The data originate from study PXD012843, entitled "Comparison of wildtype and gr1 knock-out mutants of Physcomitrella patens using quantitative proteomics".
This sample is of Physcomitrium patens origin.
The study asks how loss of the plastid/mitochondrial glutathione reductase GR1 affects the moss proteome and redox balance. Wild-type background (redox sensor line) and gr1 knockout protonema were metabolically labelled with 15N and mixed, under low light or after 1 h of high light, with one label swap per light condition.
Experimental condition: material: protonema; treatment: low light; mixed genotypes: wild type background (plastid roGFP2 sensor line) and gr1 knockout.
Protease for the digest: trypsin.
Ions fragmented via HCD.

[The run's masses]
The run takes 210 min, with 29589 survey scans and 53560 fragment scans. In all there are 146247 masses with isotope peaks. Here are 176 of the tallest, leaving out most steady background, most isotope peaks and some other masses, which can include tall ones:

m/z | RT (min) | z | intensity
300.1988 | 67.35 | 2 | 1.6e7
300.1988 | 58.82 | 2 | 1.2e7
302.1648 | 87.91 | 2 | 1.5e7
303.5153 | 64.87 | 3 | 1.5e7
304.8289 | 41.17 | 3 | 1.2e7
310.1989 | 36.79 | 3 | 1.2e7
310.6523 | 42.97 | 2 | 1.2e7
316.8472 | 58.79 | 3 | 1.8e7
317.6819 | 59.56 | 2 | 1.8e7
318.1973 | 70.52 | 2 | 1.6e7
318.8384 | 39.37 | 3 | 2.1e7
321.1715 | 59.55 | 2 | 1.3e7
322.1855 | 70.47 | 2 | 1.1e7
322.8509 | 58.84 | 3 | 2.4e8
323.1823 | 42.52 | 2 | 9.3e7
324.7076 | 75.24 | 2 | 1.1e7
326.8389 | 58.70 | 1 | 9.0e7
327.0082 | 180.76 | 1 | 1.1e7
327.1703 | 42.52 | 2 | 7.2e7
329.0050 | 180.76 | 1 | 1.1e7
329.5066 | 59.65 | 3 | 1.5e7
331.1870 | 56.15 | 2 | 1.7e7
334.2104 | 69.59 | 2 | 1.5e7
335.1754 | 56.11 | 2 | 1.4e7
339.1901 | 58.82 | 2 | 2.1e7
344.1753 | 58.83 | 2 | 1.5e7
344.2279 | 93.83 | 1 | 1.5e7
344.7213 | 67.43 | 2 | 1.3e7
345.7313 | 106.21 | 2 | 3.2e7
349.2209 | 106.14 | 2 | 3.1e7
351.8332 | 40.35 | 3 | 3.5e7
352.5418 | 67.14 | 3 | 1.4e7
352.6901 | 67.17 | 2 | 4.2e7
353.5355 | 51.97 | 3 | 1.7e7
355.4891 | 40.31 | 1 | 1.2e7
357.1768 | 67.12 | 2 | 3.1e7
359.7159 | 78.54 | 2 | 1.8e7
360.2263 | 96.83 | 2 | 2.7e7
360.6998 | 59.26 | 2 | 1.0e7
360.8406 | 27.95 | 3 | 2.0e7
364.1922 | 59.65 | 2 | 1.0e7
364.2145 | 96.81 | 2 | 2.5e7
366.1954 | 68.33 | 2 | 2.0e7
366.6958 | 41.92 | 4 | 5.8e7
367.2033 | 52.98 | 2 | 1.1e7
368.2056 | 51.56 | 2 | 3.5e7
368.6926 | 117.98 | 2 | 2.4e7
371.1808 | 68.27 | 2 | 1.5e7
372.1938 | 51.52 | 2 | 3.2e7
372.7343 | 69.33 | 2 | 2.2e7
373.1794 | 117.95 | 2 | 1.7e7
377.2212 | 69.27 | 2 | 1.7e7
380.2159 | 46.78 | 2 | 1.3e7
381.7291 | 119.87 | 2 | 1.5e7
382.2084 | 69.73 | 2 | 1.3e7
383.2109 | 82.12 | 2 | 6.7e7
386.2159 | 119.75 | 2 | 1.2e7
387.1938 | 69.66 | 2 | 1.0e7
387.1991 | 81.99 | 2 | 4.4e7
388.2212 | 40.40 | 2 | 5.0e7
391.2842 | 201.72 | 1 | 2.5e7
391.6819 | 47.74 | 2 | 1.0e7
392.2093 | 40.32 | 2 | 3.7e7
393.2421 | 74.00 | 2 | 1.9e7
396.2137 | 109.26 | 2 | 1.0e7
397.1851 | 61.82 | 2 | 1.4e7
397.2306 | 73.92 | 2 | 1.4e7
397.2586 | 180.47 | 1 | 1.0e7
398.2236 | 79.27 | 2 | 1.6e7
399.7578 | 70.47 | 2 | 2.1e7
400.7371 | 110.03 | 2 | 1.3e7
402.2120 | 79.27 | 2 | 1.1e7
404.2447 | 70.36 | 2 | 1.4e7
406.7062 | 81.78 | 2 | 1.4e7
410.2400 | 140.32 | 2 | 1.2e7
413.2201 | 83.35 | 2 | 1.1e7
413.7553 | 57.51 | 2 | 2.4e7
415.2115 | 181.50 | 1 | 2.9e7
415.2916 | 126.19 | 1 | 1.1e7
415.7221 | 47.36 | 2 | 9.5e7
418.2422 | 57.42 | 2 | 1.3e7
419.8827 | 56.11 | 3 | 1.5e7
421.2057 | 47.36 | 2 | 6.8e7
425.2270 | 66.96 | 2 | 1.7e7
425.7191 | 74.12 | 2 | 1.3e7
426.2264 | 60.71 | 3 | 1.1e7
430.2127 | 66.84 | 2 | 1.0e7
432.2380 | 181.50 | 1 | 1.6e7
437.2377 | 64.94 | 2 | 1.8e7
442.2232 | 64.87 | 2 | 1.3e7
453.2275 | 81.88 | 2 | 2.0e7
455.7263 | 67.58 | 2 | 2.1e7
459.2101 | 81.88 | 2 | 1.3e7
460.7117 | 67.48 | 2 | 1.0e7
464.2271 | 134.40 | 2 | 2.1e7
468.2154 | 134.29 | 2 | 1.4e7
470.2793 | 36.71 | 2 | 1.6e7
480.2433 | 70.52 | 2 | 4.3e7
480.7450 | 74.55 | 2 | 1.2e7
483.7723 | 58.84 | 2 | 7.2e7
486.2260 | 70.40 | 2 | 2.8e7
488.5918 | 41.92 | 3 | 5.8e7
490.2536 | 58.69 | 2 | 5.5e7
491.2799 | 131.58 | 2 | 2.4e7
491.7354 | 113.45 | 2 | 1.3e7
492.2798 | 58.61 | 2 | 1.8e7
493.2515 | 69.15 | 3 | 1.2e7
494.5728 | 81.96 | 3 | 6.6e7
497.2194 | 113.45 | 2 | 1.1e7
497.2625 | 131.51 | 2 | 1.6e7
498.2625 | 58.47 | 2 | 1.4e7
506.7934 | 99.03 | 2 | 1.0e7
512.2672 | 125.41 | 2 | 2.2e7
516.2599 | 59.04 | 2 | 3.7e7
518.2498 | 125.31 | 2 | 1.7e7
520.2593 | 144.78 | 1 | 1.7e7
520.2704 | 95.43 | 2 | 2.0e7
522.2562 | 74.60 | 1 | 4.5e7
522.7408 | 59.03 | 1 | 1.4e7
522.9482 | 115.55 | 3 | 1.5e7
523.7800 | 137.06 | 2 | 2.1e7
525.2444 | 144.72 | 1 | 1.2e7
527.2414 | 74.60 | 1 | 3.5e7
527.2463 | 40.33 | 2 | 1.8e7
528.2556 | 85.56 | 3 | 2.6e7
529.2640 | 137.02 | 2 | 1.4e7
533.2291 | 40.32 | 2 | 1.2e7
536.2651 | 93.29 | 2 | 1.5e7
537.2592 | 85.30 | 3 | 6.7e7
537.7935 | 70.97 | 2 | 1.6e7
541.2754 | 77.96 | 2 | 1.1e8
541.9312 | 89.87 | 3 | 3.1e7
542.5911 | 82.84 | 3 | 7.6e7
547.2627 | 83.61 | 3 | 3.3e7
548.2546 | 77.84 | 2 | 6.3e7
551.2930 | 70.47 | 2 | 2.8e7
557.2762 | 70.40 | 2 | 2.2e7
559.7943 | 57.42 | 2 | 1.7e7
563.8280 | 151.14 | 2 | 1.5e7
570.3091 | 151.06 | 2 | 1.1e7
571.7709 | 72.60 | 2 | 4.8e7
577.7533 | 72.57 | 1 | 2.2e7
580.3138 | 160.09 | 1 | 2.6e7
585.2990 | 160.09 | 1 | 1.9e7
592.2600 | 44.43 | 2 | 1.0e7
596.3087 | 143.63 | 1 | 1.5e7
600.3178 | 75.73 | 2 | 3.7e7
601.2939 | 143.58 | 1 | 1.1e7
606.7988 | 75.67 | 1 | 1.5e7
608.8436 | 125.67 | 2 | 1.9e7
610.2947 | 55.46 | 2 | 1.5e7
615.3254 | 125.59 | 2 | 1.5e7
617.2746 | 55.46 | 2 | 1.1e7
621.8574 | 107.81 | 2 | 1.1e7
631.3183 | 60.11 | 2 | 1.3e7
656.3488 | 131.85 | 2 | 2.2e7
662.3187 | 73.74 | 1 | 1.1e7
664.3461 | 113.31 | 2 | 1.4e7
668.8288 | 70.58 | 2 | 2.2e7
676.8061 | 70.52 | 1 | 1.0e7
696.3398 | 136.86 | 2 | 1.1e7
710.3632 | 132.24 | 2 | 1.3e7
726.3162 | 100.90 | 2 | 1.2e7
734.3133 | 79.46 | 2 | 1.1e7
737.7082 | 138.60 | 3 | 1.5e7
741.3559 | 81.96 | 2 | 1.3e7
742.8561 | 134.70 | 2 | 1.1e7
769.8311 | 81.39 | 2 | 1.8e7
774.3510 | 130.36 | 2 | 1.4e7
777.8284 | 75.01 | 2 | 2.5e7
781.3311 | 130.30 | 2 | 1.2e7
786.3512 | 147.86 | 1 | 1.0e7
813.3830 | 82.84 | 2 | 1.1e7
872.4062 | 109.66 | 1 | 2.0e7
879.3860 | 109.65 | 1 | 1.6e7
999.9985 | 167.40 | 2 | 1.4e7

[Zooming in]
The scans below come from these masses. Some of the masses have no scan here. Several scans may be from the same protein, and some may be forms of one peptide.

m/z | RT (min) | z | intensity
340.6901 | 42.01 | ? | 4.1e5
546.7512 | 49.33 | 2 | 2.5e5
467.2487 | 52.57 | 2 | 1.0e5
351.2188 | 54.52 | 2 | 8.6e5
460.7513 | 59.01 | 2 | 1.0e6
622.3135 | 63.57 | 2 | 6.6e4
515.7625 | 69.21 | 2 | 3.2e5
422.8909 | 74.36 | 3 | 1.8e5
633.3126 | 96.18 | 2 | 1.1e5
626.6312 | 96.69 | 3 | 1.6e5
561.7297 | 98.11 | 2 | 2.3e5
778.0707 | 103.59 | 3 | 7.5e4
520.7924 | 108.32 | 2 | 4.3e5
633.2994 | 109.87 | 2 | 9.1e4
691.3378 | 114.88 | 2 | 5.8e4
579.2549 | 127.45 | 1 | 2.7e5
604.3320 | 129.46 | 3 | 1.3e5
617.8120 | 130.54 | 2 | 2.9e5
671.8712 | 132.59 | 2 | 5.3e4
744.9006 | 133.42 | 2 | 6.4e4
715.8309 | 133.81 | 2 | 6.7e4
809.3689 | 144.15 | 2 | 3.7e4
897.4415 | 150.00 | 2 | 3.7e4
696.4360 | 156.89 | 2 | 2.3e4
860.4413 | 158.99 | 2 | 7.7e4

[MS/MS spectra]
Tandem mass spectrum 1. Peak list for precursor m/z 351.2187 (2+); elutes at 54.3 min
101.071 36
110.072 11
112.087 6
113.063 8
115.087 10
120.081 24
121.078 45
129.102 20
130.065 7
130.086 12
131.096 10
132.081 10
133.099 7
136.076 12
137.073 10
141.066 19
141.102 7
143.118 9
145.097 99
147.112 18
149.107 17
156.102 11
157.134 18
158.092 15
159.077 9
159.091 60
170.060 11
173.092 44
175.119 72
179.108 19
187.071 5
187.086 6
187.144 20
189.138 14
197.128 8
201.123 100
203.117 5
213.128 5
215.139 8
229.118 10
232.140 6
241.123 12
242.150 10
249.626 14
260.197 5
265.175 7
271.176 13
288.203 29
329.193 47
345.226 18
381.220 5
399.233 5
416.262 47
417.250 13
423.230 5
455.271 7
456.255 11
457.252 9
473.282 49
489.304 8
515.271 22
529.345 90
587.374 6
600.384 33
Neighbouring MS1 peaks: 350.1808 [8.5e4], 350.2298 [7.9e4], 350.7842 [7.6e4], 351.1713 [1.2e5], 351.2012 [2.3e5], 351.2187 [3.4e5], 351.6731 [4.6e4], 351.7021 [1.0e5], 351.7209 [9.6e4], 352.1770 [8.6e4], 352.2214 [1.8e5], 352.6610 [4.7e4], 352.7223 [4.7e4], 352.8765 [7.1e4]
Peaks accounted for: 175.119 is y1, 232.140 is y2, 345.226 is y3, 416.262 is y4, 529.345 is y5, 265.175 is y5++, 600.384 is y6, 173.092 is b2, 158.092 is y1-NH3, 399.233 is y4-NH3, 145.097 is a2, 242.150 is int. ALG, 112.087 is imm R-NH3
Best hit: TAIALGR
Certainty: 0.99
Not ruled out: none found
Protein: Uncharacterized protein (LOC112287050, A0A7I4EH18)

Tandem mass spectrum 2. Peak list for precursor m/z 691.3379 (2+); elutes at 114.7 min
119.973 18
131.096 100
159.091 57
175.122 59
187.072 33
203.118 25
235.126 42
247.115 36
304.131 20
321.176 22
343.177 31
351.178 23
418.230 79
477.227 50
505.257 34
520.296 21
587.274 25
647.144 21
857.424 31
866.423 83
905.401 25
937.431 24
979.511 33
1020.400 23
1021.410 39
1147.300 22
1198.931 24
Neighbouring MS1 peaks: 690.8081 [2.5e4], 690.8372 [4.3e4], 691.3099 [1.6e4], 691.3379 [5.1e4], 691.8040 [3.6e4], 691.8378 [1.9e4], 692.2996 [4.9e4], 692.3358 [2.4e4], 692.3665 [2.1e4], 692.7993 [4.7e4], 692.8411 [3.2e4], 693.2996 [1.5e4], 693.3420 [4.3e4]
Peaks accounted for: 321.176 is y3, 418.230 is y4, 505.257 is y5, 866.423 is y8, 979.511 is y9, 187.072 is b2, 351.178 is y7-H2O++
Best hit: GENTLFDVSPSSK via the M+1 peak
Certainty: 0.98
Not ruled out: none found
Protein: Carbohydrate-binding-like fold protein (LOC112291200, A0A2K1JJD6)

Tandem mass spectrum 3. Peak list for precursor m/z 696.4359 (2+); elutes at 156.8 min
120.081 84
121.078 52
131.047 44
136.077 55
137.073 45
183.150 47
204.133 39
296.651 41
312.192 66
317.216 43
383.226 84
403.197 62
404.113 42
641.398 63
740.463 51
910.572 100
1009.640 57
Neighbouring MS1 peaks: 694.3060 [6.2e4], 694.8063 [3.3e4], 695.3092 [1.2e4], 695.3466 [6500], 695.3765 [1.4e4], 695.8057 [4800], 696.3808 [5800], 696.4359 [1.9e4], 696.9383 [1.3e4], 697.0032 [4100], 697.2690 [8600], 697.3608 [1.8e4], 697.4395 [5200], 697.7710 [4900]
Peaks accounted for: 204.133 is y2, 317.216 is y3, 641.398 is y7, 740.463 is y8, 910.572 is y10, 1009.640 is y11, 312.192 is b3, 383.226 is b4
Best hit: TPLAVGLVGPGLIGK
Certainty: 0.99
Not ruled out: none found
Protein: ACT domain-containing protein (LOC112277534, A0A2K1IDZ6)

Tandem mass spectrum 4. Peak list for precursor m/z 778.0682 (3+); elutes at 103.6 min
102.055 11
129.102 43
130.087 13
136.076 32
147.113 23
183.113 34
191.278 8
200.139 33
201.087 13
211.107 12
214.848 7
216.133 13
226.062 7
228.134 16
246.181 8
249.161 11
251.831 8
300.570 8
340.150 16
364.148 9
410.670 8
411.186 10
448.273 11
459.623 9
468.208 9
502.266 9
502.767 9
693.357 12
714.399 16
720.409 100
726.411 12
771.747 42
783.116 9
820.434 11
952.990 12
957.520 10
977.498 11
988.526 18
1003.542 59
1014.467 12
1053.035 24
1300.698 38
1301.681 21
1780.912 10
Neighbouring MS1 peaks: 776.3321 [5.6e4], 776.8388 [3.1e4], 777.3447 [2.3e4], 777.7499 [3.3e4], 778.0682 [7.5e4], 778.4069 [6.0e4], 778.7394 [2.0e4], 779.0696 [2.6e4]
Peaks accounted for: 147.113 is y1, 448.273 is y4, 1003.542 is y9, 502.266 is y9++, 1300.698 is y12, 952.990 is y19++, 988.526 is y20++, 1053.035 is y21++, 228.134 is b2, 129.102 is y1-H2O, 130.087 is y1-NH3, 211.107 is b2-NH3, 340.150 is b3-NH3, 411.186 is b4-NH3, 468.208 is b5-NH3, 1014.467 is b11-H2O, 200.139 is a2, 102.055 is imm E, 502.767 is y9++ isotope
Best hit: QVEAGSSASSKPTVPDTEISITK
Certainty: 0.90
Not ruled out: none found
Protein: Thylakoid membrane protein slr0575 (LOC112281740, A0A2K1KM28)

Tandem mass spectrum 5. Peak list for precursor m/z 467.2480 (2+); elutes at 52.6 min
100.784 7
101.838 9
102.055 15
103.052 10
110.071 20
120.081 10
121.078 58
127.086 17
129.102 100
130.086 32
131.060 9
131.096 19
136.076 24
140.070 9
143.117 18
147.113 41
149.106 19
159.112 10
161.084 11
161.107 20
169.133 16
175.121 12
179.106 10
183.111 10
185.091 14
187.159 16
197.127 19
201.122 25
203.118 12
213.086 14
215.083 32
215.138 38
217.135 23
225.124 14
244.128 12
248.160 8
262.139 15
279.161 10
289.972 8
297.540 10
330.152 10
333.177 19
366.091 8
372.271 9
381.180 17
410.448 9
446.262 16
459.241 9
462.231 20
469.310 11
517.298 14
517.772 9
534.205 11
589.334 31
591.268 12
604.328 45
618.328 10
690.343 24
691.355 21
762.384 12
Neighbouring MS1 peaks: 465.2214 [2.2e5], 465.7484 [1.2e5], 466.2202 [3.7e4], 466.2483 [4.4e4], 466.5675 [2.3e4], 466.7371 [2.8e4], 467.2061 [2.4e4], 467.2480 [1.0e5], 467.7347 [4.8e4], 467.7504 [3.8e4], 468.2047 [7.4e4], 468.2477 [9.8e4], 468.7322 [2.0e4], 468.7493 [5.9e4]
Peaks accounted for: 147.113 is y1, 262.139 is y2, 333.177 is y3, 446.262 is y4, 517.298 is y5, 604.328 is y6, 129.102 is y1-H2O, 130.086 is y1-NH3, 244.128 is y2-H2O, 213.086 is b2-H2O, 102.055 is a1
Best hit: ETVSAIADK
Certainty: 0.98
Not ruled out: none found
Protein: a variant or close relative of GS catalytic domain-containing protein (LOC112282347, A0A2K1LAP0)

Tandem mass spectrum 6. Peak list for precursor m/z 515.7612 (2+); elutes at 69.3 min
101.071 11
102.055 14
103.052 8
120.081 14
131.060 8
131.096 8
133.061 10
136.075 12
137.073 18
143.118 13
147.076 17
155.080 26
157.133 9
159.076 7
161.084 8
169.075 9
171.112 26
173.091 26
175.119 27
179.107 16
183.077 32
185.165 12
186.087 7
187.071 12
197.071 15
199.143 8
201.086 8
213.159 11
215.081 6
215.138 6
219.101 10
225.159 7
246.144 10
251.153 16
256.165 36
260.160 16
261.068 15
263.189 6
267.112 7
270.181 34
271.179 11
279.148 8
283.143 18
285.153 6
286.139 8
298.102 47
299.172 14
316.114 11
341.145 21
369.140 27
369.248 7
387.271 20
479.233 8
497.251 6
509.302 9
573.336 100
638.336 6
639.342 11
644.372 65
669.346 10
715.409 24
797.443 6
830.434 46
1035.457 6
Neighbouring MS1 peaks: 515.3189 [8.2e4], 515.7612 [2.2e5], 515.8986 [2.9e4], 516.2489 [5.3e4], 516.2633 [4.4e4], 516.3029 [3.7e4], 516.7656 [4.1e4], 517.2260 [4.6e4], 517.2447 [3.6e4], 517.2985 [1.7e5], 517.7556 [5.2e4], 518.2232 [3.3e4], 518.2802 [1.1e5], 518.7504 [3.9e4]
Peaks accounted for: 175.119 is y1, 387.271 is y3, 573.336 is y5, 644.372 is y6, 715.409 is y7, 830.434 is y8, 201.086 is b2, 316.114 is b3, 271.179 is y2-NH3, 183.077 is b2-H2O, 298.102 is b3-H2O, 369.140 is b4-H2O, 102.055 is a1, 173.091 is a2, 159.076 is int. AD-CO, 185.165 is int. VL-CO, 187.071 is int. AD, 213.159 is int. VL, 286.139 is int. GEV
Best hit: EADAAGEVLR
Certainty: 0.99
Not ruled out: none found
Protein: ACT domain-containing protein (LOC112277534, A0A2K1IDZ6)

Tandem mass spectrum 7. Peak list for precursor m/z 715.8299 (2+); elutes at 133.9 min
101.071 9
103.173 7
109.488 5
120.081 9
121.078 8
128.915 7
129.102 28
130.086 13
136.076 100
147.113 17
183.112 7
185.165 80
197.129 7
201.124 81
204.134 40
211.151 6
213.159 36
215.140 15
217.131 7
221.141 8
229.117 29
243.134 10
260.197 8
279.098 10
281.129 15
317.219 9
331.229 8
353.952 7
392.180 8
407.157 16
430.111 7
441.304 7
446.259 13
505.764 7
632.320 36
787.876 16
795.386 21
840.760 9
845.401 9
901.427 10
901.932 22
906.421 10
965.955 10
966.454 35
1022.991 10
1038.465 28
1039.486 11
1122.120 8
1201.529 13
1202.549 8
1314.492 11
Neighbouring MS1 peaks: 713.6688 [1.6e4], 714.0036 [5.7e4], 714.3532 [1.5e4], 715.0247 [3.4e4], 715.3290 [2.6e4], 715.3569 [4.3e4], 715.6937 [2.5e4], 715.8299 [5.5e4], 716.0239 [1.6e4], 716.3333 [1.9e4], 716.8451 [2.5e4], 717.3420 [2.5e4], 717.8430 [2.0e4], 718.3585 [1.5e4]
Peaks accounted for: -
Best hit: not identified

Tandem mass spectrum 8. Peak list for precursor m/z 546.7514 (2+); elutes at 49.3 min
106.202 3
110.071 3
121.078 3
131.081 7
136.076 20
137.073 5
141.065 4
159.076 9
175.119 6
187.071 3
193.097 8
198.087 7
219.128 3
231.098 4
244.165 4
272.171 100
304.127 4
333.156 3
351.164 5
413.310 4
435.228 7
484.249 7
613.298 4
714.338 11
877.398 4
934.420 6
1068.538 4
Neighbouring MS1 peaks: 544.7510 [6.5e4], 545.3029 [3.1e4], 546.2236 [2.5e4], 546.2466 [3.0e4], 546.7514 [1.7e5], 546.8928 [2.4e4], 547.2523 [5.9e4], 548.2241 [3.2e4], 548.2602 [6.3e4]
Peaks accounted for: 175.119 is y1, 272.171 is y2, 484.249 is y4, 613.298 is y5, 714.338 is y6, 877.398 is y7, 934.420 is y8, 159.076 is b2, 141.065 is b2-H2O, 198.087 is b3-H2O, 131.081 is a2, 231.098 is int. TE, 136.076 is imm Y
Best hit: ASGYTEPDPR
Certainty: 0.99
Not ruled out: none found
Protein: ACT domain-containing protein (LOC112277534, A0A2K1IDZ6)

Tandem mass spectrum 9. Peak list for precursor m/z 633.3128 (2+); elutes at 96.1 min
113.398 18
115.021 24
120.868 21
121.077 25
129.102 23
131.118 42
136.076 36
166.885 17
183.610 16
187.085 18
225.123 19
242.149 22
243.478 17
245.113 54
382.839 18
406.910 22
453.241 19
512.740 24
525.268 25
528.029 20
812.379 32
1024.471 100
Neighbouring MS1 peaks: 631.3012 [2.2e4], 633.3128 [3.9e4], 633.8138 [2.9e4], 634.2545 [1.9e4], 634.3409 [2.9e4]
Peaks accounted for: 525.268 is y5, 812.379 is y7, 1024.471 is y9, 512.740 is y9++, 242.149 is b2, 129.102 is y1-H2O, 225.123 is b2-NH3, 136.076 is imm Y
Best hit: IQPDTWSGAYK
Certainty: 0.90
Not ruled out: none found
Protein: GS catalytic domain-containing protein (LOC112282347, A0A2K1LAP0)

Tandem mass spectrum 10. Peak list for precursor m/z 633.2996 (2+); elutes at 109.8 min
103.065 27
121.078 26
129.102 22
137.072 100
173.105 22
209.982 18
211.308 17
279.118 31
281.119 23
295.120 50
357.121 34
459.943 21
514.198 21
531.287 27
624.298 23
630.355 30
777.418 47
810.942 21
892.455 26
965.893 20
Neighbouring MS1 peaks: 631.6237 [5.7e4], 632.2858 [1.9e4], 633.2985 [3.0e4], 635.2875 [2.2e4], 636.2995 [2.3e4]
Peaks accounted for: 531.287 is y4, 630.355 is y5, 777.418 is y6, 892.455 is y7, 357.121 is b3-NH3, 624.298 is prec-H2O++
Best hit: QNMDFVEQVR
Certainty: 0.90
Not ruled out: none found
Protein: Rhodanese domain-containing protein (PHYPA_013291, A9TJL4)

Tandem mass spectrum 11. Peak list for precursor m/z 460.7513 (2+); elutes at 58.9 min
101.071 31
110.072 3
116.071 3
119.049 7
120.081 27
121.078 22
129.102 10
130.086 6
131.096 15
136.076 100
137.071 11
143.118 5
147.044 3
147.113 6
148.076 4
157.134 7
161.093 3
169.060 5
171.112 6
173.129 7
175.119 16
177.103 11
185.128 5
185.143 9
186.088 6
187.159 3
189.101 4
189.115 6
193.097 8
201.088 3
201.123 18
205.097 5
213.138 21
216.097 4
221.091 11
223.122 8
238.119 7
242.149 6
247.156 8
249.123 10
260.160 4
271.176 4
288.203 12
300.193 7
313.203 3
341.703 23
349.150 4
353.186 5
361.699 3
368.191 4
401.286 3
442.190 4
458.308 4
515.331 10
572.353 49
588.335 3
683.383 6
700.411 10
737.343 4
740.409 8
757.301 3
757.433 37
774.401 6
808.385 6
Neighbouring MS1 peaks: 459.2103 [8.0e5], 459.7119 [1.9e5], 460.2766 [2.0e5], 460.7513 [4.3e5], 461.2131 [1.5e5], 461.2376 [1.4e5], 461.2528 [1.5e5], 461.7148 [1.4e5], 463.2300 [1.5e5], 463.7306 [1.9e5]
Peaks accounted for: 175.119 is y1, 288.203 is y2, 401.286 is y3, 458.308 is y4, 515.331 is y5, 572.353 is y6, 700.411 is y7, 757.433 is y8, 221.091 is b2, 349.150 is b3, 271.176 is y2-NH3, 683.383 is y7-NH3, 740.409 is y8-NH3, 193.097 is a2, 143.118 is int. GI-CO, 171.112 is int. GI, 186.088 is int. GQ, 101.071 is imm Q, 136.076 is imm Y
Best hit: YGQGGGIIR
Certainty: 0.99
Not ruled out: none found
Protein: Thylakoid membrane protein slr0575 (LOC112281740, A0A2K1KM28)

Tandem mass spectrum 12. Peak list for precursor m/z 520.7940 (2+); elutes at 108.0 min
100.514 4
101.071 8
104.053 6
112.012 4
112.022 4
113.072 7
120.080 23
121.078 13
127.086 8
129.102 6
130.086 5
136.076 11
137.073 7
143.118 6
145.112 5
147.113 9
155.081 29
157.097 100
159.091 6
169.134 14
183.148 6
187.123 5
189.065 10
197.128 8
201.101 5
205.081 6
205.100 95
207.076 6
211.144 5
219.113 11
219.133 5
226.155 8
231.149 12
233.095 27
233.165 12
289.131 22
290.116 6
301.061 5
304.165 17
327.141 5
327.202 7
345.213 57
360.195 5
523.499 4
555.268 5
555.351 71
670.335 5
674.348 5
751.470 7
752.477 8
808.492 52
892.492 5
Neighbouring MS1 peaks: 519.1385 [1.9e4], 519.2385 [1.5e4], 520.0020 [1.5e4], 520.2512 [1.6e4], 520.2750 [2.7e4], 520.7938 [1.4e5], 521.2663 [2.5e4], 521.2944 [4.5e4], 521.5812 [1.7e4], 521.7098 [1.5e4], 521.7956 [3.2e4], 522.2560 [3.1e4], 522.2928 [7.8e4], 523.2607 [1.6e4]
Peaks accounted for: 147.113 is y1, 345.213 is y3, 555.351 is y5, 751.470 is y7, 808.492 is y8, 233.095 is b2, 290.116 is b3, 129.102 is y1-H2O, 130.086 is y1-NH3, 327.202 is y3-H2O, 205.100 is a2, 127.086 is int. GP-CO, 155.081 is int. GP, 169.134 is int. PV-CO, 183.148 is int. PL-CO, 197.128 is int. PV, 211.144 is int. PL, 104.053 is imm M
Best hit: TMGPVPLPTK
Certainty: 0.99
Not ruled out: none found
Protein: Small ribosomal subunit protein uS10c (PHYPA_029273, A0A2K1IHE5)

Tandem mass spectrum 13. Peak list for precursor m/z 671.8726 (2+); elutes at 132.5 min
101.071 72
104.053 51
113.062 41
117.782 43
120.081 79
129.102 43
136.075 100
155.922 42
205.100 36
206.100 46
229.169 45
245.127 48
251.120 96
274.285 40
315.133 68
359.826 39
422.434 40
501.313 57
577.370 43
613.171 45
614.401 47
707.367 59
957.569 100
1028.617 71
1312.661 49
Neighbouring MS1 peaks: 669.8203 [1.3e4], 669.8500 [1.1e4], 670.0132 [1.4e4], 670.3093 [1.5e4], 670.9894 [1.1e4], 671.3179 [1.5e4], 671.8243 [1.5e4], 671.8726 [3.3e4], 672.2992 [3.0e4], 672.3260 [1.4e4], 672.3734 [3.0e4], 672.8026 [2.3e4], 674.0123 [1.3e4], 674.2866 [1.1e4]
Peaks accounted for: 501.313 is y4, 614.401 is y5, 957.569 is y8, 1028.617 is y9, 315.133 is b3, 101.071 is imm Q
Best hit: DAQATEILVQVR
Certainty: 0.90
Not ruled out: none found
Protein: Thylakoid membrane protein slr0575 (LOC112281740, A0A2K1KM28)

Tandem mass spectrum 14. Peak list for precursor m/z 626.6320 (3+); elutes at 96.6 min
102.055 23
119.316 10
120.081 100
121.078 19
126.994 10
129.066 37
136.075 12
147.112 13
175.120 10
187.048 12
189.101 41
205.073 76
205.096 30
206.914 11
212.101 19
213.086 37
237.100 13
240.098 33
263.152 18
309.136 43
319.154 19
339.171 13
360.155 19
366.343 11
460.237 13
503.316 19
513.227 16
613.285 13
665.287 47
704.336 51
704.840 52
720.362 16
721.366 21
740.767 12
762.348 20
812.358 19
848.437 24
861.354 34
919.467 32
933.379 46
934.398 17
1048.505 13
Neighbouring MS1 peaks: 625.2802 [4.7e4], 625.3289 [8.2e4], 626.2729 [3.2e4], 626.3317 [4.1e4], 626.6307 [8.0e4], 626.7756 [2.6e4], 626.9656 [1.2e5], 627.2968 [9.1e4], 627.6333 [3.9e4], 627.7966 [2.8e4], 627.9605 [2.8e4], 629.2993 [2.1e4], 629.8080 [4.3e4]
Peaks accounted for: 147.112 is y1, 503.316 is y4, 848.437 is y7, 919.467 is y8, 460.237 is y8++, 1048.505 is y9, 704.336 is y12++, 240.098 is b2-NH3, 665.287 is b6-H2O, 812.358 is b7-H2O, 360.155 is int. PDF, 102.055 is imm E, 120.081 is imm F, 704.840 is y12++ isotope
Best hit: QQVDPDFEASEEKLDK
Certainty: 0.90
Not ruled out: none found
Protein: ACT domain-containing protein (LOC112277534, A0A2K1IDZ6)

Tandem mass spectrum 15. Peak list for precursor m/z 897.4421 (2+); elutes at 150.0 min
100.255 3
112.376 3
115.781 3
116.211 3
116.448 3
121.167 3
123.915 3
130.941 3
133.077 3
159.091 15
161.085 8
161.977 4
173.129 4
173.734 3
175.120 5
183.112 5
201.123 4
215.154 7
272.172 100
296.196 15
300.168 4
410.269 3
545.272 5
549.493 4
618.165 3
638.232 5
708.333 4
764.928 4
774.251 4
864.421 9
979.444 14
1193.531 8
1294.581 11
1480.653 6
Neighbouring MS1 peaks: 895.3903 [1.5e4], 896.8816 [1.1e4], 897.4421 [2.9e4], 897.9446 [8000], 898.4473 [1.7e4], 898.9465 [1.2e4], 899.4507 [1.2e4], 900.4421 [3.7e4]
Peaks accounted for: 175.120 is y1, 272.172 is y2, 545.272 is y5, 708.333 is y6, 864.421 is y8, 979.444 is y9, 1193.531 is y11, 1294.581 is y12, 1480.653 is y13, 201.123 is b2, 183.112 is b2-H2O, 296.196 is b3-H2O, 173.129 is a2, 300.168 is int. IW, 159.091 is imm W
Best hit: VTIWTDVDGVYSADPR
Certainty: 0.99
Not ruled out: none found
Protein: ACT domain-containing protein (LOC112277534, A0A2K1IDZ6)

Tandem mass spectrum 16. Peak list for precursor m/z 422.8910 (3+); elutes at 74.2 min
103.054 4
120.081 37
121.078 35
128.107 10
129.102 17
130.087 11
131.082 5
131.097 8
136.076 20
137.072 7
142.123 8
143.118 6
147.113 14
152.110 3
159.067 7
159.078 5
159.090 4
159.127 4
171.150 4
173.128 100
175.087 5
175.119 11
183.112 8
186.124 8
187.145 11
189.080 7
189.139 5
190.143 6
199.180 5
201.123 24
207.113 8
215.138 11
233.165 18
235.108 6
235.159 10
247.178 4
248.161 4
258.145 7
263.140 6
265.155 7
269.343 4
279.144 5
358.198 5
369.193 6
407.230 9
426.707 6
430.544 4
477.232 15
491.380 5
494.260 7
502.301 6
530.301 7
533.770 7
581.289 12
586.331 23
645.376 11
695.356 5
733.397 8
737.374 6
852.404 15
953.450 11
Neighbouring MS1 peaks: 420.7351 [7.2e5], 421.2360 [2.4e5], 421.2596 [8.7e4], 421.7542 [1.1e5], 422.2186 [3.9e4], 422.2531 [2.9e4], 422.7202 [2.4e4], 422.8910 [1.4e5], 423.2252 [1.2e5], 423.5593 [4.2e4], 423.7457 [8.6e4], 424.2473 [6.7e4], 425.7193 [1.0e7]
Peaks accounted for: 147.113 is y1, 407.230 is y3, 494.260 is y4, 737.374 is y6, 369.193 is y6++, 852.404 is y7, 426.707 is y7++, 953.450 is y8, 477.232 is y8++, 533.770 is y9++, 201.123 is b2, 129.102 is y1-H2O, 130.087 is y1-NH3, 183.112 is b2-H2O, 173.128 is a2, 136.076 is imm Y
Best hit: SLLTDDKSPYK
Certainty: 0.99
Not ruled out: none found
Protein: Rhodanese domain-containing protein (PHYPA_013291, A9TJL4)

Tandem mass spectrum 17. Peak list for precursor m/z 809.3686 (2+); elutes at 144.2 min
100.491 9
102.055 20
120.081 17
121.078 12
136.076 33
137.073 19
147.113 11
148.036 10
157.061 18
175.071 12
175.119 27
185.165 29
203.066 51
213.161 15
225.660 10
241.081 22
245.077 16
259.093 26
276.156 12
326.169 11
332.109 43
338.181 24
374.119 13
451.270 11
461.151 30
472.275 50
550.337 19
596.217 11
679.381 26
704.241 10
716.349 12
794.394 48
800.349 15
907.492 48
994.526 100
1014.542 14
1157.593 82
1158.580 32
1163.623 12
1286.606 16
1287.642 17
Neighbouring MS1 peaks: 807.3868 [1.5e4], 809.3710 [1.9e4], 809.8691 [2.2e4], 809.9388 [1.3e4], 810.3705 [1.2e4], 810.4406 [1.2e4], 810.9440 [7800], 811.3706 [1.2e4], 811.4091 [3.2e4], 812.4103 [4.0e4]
Peaks accounted for: 175.119 is y1, 338.181 is y2, 451.270 is y3, 550.337 is y4, 679.381 is y5, 794.394 is y6, 907.492 is y7, 994.526 is y8, 1157.593 is y9, 1286.606 is y10, 203.066 is b2, 332.109 is b3, 461.151 is b4, 175.071 is a2, 800.349 is prec-H2O++, 185.165 is int. VI-CO, 213.161 is int. VI, 241.081 is int. EE-H2O, 245.077 is int. DE, 259.093 is int. EE, 374.119 is int. DEE, 102.055 is imm E, 136.076 is imm Y
Best hit: SDEEYSLDEVIYR
Certainty: 0.99
Not ruled out: none found
Protein: threonine synthase (LOC112285741, A0A2K1K7M9)

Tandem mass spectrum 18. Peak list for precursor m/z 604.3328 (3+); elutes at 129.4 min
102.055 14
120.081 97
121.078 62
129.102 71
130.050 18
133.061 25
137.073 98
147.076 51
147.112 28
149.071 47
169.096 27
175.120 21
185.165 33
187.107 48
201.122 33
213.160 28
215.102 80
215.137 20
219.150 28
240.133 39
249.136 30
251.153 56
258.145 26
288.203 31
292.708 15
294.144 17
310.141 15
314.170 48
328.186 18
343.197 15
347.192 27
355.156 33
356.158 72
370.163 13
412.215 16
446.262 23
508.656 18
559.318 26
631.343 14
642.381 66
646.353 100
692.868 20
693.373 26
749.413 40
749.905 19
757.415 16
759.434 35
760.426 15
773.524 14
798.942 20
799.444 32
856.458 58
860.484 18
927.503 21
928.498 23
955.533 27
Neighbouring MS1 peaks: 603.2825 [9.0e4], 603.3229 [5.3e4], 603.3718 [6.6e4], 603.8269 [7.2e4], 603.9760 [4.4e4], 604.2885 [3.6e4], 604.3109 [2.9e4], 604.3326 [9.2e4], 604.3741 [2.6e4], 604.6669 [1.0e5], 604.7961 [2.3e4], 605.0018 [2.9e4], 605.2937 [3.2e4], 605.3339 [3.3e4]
Peaks accounted for: 147.112 is y1, 347.192 is y3, 446.262 is y4, 642.381 is y6, 757.415 is y7, 955.533 is y9, 692.868 is y13++, 749.413 is y14++, 798.942 is y15++, 215.102 is b2, 314.170 is b3, 129.102 is y1-H2O, 258.145 is y2-H2O, 187.107 is a2, 328.186 is int. DVL, 343.197 is int. DKV, 102.055 is imm E, 693.373 is y13++ isotope, 799.444 is y15++ isotope
Best hit: VDVLADDKVVDPVVAEK
Certainty: 0.99
Not ruled out: none found
Protein: GS catalytic domain-containing protein (LOC112282347, A0A2K1LAP0)

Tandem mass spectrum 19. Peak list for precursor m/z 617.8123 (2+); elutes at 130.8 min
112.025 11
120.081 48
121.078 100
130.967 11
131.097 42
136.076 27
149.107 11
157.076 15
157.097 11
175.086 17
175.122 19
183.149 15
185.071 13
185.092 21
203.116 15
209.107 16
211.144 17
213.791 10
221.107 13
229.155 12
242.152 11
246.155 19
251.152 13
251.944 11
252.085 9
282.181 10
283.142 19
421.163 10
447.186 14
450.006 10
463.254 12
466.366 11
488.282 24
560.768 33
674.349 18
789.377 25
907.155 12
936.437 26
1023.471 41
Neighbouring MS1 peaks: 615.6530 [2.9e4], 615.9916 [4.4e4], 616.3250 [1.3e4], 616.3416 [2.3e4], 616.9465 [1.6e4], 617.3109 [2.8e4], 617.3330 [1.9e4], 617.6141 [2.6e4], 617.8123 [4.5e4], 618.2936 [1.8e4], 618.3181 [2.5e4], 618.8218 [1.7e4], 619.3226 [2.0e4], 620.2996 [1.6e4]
Peaks accounted for: 175.122 is y1, 246.155 is y2, 488.282 is y4, 674.349 is y6, 789.377 is y7, 936.437 is y8, 1023.471 is y9, 560.768 is y10++, 211.144 is b2, 183.149 is a2, 447.186 is int. PSFD, 120.081 is imm F
Best hit: LPSFDADIEAR via the M+1 peak
Certainty: 0.99
Not ruled out: none found
Protein: ACT domain-containing protein (LOC112277534, A0A2K1IDZ6)

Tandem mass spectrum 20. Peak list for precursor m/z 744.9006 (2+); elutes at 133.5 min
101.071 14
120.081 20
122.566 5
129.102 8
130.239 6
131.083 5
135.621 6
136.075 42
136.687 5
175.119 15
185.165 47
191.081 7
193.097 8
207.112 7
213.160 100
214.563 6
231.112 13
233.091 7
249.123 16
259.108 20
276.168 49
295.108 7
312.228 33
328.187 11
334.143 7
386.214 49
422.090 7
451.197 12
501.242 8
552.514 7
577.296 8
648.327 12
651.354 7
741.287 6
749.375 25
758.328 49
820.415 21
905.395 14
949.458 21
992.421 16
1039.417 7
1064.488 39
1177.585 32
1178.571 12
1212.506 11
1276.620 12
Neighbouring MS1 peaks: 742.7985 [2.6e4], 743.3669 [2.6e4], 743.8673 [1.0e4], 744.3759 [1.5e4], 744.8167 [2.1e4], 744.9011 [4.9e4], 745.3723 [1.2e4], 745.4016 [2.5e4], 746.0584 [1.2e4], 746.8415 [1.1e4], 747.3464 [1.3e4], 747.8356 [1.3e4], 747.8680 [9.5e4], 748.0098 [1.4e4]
Peaks accounted for: 175.119 is y1, 276.168 is y2, 577.296 is y5, 648.327 is y6, 749.375 is y7, 820.415 is y8, 949.458 is y9, 1064.488 is y10, 1177.585 is y11, 1276.620 is y12, 213.160 is b2, 312.228 is b3, 185.165 is a2, 328.187 is int. VLD
Best hit: VLVLDEATASVDTR
Certainty: 0.99
Not ruled out: none found
Protein: Uncharacterized protein (LOC112294503, A0A2K1J3F4)

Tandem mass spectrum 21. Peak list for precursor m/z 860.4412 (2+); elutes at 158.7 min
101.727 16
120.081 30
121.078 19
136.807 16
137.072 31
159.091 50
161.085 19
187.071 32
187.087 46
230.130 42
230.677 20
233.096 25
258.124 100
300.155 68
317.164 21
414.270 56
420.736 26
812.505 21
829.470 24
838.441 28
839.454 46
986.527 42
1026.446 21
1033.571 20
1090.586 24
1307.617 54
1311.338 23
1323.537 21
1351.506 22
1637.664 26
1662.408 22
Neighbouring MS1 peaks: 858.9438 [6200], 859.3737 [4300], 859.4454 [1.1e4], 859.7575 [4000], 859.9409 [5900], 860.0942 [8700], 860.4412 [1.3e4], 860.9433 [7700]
Peaks accounted for: 829.470 is y9, 1033.571 is y11, 1090.586 is y12, 1307.617 is y14, 187.071 is b2, 300.155 is b3, 120.081 is imm F
Best hit: DAILGC(cam)GGFVEAGAALAK
Certainty: 0.90
Not ruled out: none found
Protein: Carbohydrate-binding-like fold protein (LOC112291200, A0A2K1JJD6)

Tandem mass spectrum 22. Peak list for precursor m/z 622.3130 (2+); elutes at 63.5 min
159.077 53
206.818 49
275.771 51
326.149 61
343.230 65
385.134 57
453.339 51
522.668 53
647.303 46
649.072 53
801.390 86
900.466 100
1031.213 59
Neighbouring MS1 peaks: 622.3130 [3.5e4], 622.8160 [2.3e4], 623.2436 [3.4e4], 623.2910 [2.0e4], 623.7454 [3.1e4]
Peaks accounted for: 343.230 is y3, 801.390 is y7, 900.466 is y8, 326.149 is b5-H2O
Best hit: SGAGAVEAEEPVK
Certainty: 0.90
Not ruled out: none found
Protein: S1 motif domain-containing protein (LOC112291297, A0A2K1JKB1)

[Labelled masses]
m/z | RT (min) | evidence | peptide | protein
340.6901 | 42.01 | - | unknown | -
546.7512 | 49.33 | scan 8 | ASGYTEPDPR | ACT domain-containing protein (A0A2K1IDZ6)
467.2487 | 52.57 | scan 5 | ETVSAIADK | a variant or close relative of GS catalytic domain-containing protein (A0A2K1LAP0)
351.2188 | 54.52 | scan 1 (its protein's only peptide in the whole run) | TAIALGR | Uncharacterized protein (A0A7I4EH18) (rests on one peptide)
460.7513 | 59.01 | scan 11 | YGQGGGIIR | Thylakoid membrane protein slr0575 (A0A2K1KM28)
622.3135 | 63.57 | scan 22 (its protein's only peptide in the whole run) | SGAGAVEAEEPVK | S1 motif domain-containing protein (A0A2K1JKB1) (rests on one peptide)
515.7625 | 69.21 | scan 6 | EADAAGEVLR | ACT domain-containing protein (A0A2K1IDZ6)
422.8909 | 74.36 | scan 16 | SLLTDDKSPYK | Rhodanese domain-containing protein (A9TJL4)
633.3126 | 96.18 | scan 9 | IQPDTWSGAYK | GS catalytic domain-containing protein (A0A2K1LAP0)
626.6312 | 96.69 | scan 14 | QQVDPDFEASEEKLDK | ACT domain-containing protein (A0A2K1IDZ6)
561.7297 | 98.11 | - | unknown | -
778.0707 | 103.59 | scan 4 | QVEAGSSASSKPTVPDTEISITK | Thylakoid membrane protein slr0575 (A0A2K1KM28)
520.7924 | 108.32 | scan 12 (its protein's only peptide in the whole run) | TMGPVPLPTK | Small ribosomal subunit protein uS10c (A0A2K1IHE5) (rests on one peptide)
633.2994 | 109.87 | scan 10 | QNMDFVEQVR | Rhodanese domain-containing protein (A9TJL4)
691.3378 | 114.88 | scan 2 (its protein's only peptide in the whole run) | GENTLFDVSPSSK via the M+1 peak | Carbohydrate-binding-like fold protein (A0A2K1JJD6) (rests on one peptide)
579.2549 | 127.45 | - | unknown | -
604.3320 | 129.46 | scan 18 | VDVLADDKVVDPVVAEK | GS catalytic domain-containing protein (A0A2K1LAP0)
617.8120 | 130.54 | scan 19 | LPSFDADIEAR via the M+1 peak | ACT domain-containing protein (A0A2K1IDZ6)
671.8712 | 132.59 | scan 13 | DAQATEILVQVR | Thylakoid membrane protein slr0575 (A0A2K1KM28)
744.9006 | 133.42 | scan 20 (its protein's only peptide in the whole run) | VLVLDEATASVDTR | Uncharacterized protein (A0A2K1J3F4) (rests on one peptide)
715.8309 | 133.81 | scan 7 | unknown | -
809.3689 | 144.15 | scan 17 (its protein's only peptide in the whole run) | SDEEYSLDEVIYR | threonine synthase (A0A2K1K7M9) (rests on one peptide)
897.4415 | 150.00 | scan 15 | VTIWTDVDGVYSADPR | ACT domain-containing protein (A0A2K1IDZ6)
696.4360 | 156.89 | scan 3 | TPLAVGLVGPGLIGK | ACT domain-containing protein (A0A2K1IDZ6)
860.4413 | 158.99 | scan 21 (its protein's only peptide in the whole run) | DAILGC(cam)GGFVEAGAALAK | Carbohydrate-binding-like fold protein (A0A2K1JJD6) (rests on one peptide)

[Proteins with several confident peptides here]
- Scans 2 and 21: 2 peptides of Carbohydrate-binding-like fold protein (LOC112291200, A0A2K1JJD6). These scans cover residues 25-42 and 297-309 of its 1210 residues.
- Scans 3, 6, 8, 14, 15 and 19: 6 peptides of ACT domain-containing protein (LOC112277534, A0A2K1IDZ6). These scans cover residues 259-274, 322-337, 570-584, 769-778, 829-839 and 842-851 of its 930 residues.
- Scans 4, 11 and 13: 3 peptides of Thylakoid membrane protein slr0575 (LOC112281740, A0A2K1KM28). These scans cover residues 55-77, 147-158 and 182-190 of its 266 residues.
- Scans 5, 9 and 18: 3 peptides of GS catalytic domain-containing protein (LOC112282347, A0A2K1LAP0) or of its close relatives.
- Scans 10 and 16: 2 peptides of Rhodanese domain-containing protein (PHYPA_013291, A9TJL4). These scans cover residues 85-95 and 151-160 of its 256 residues.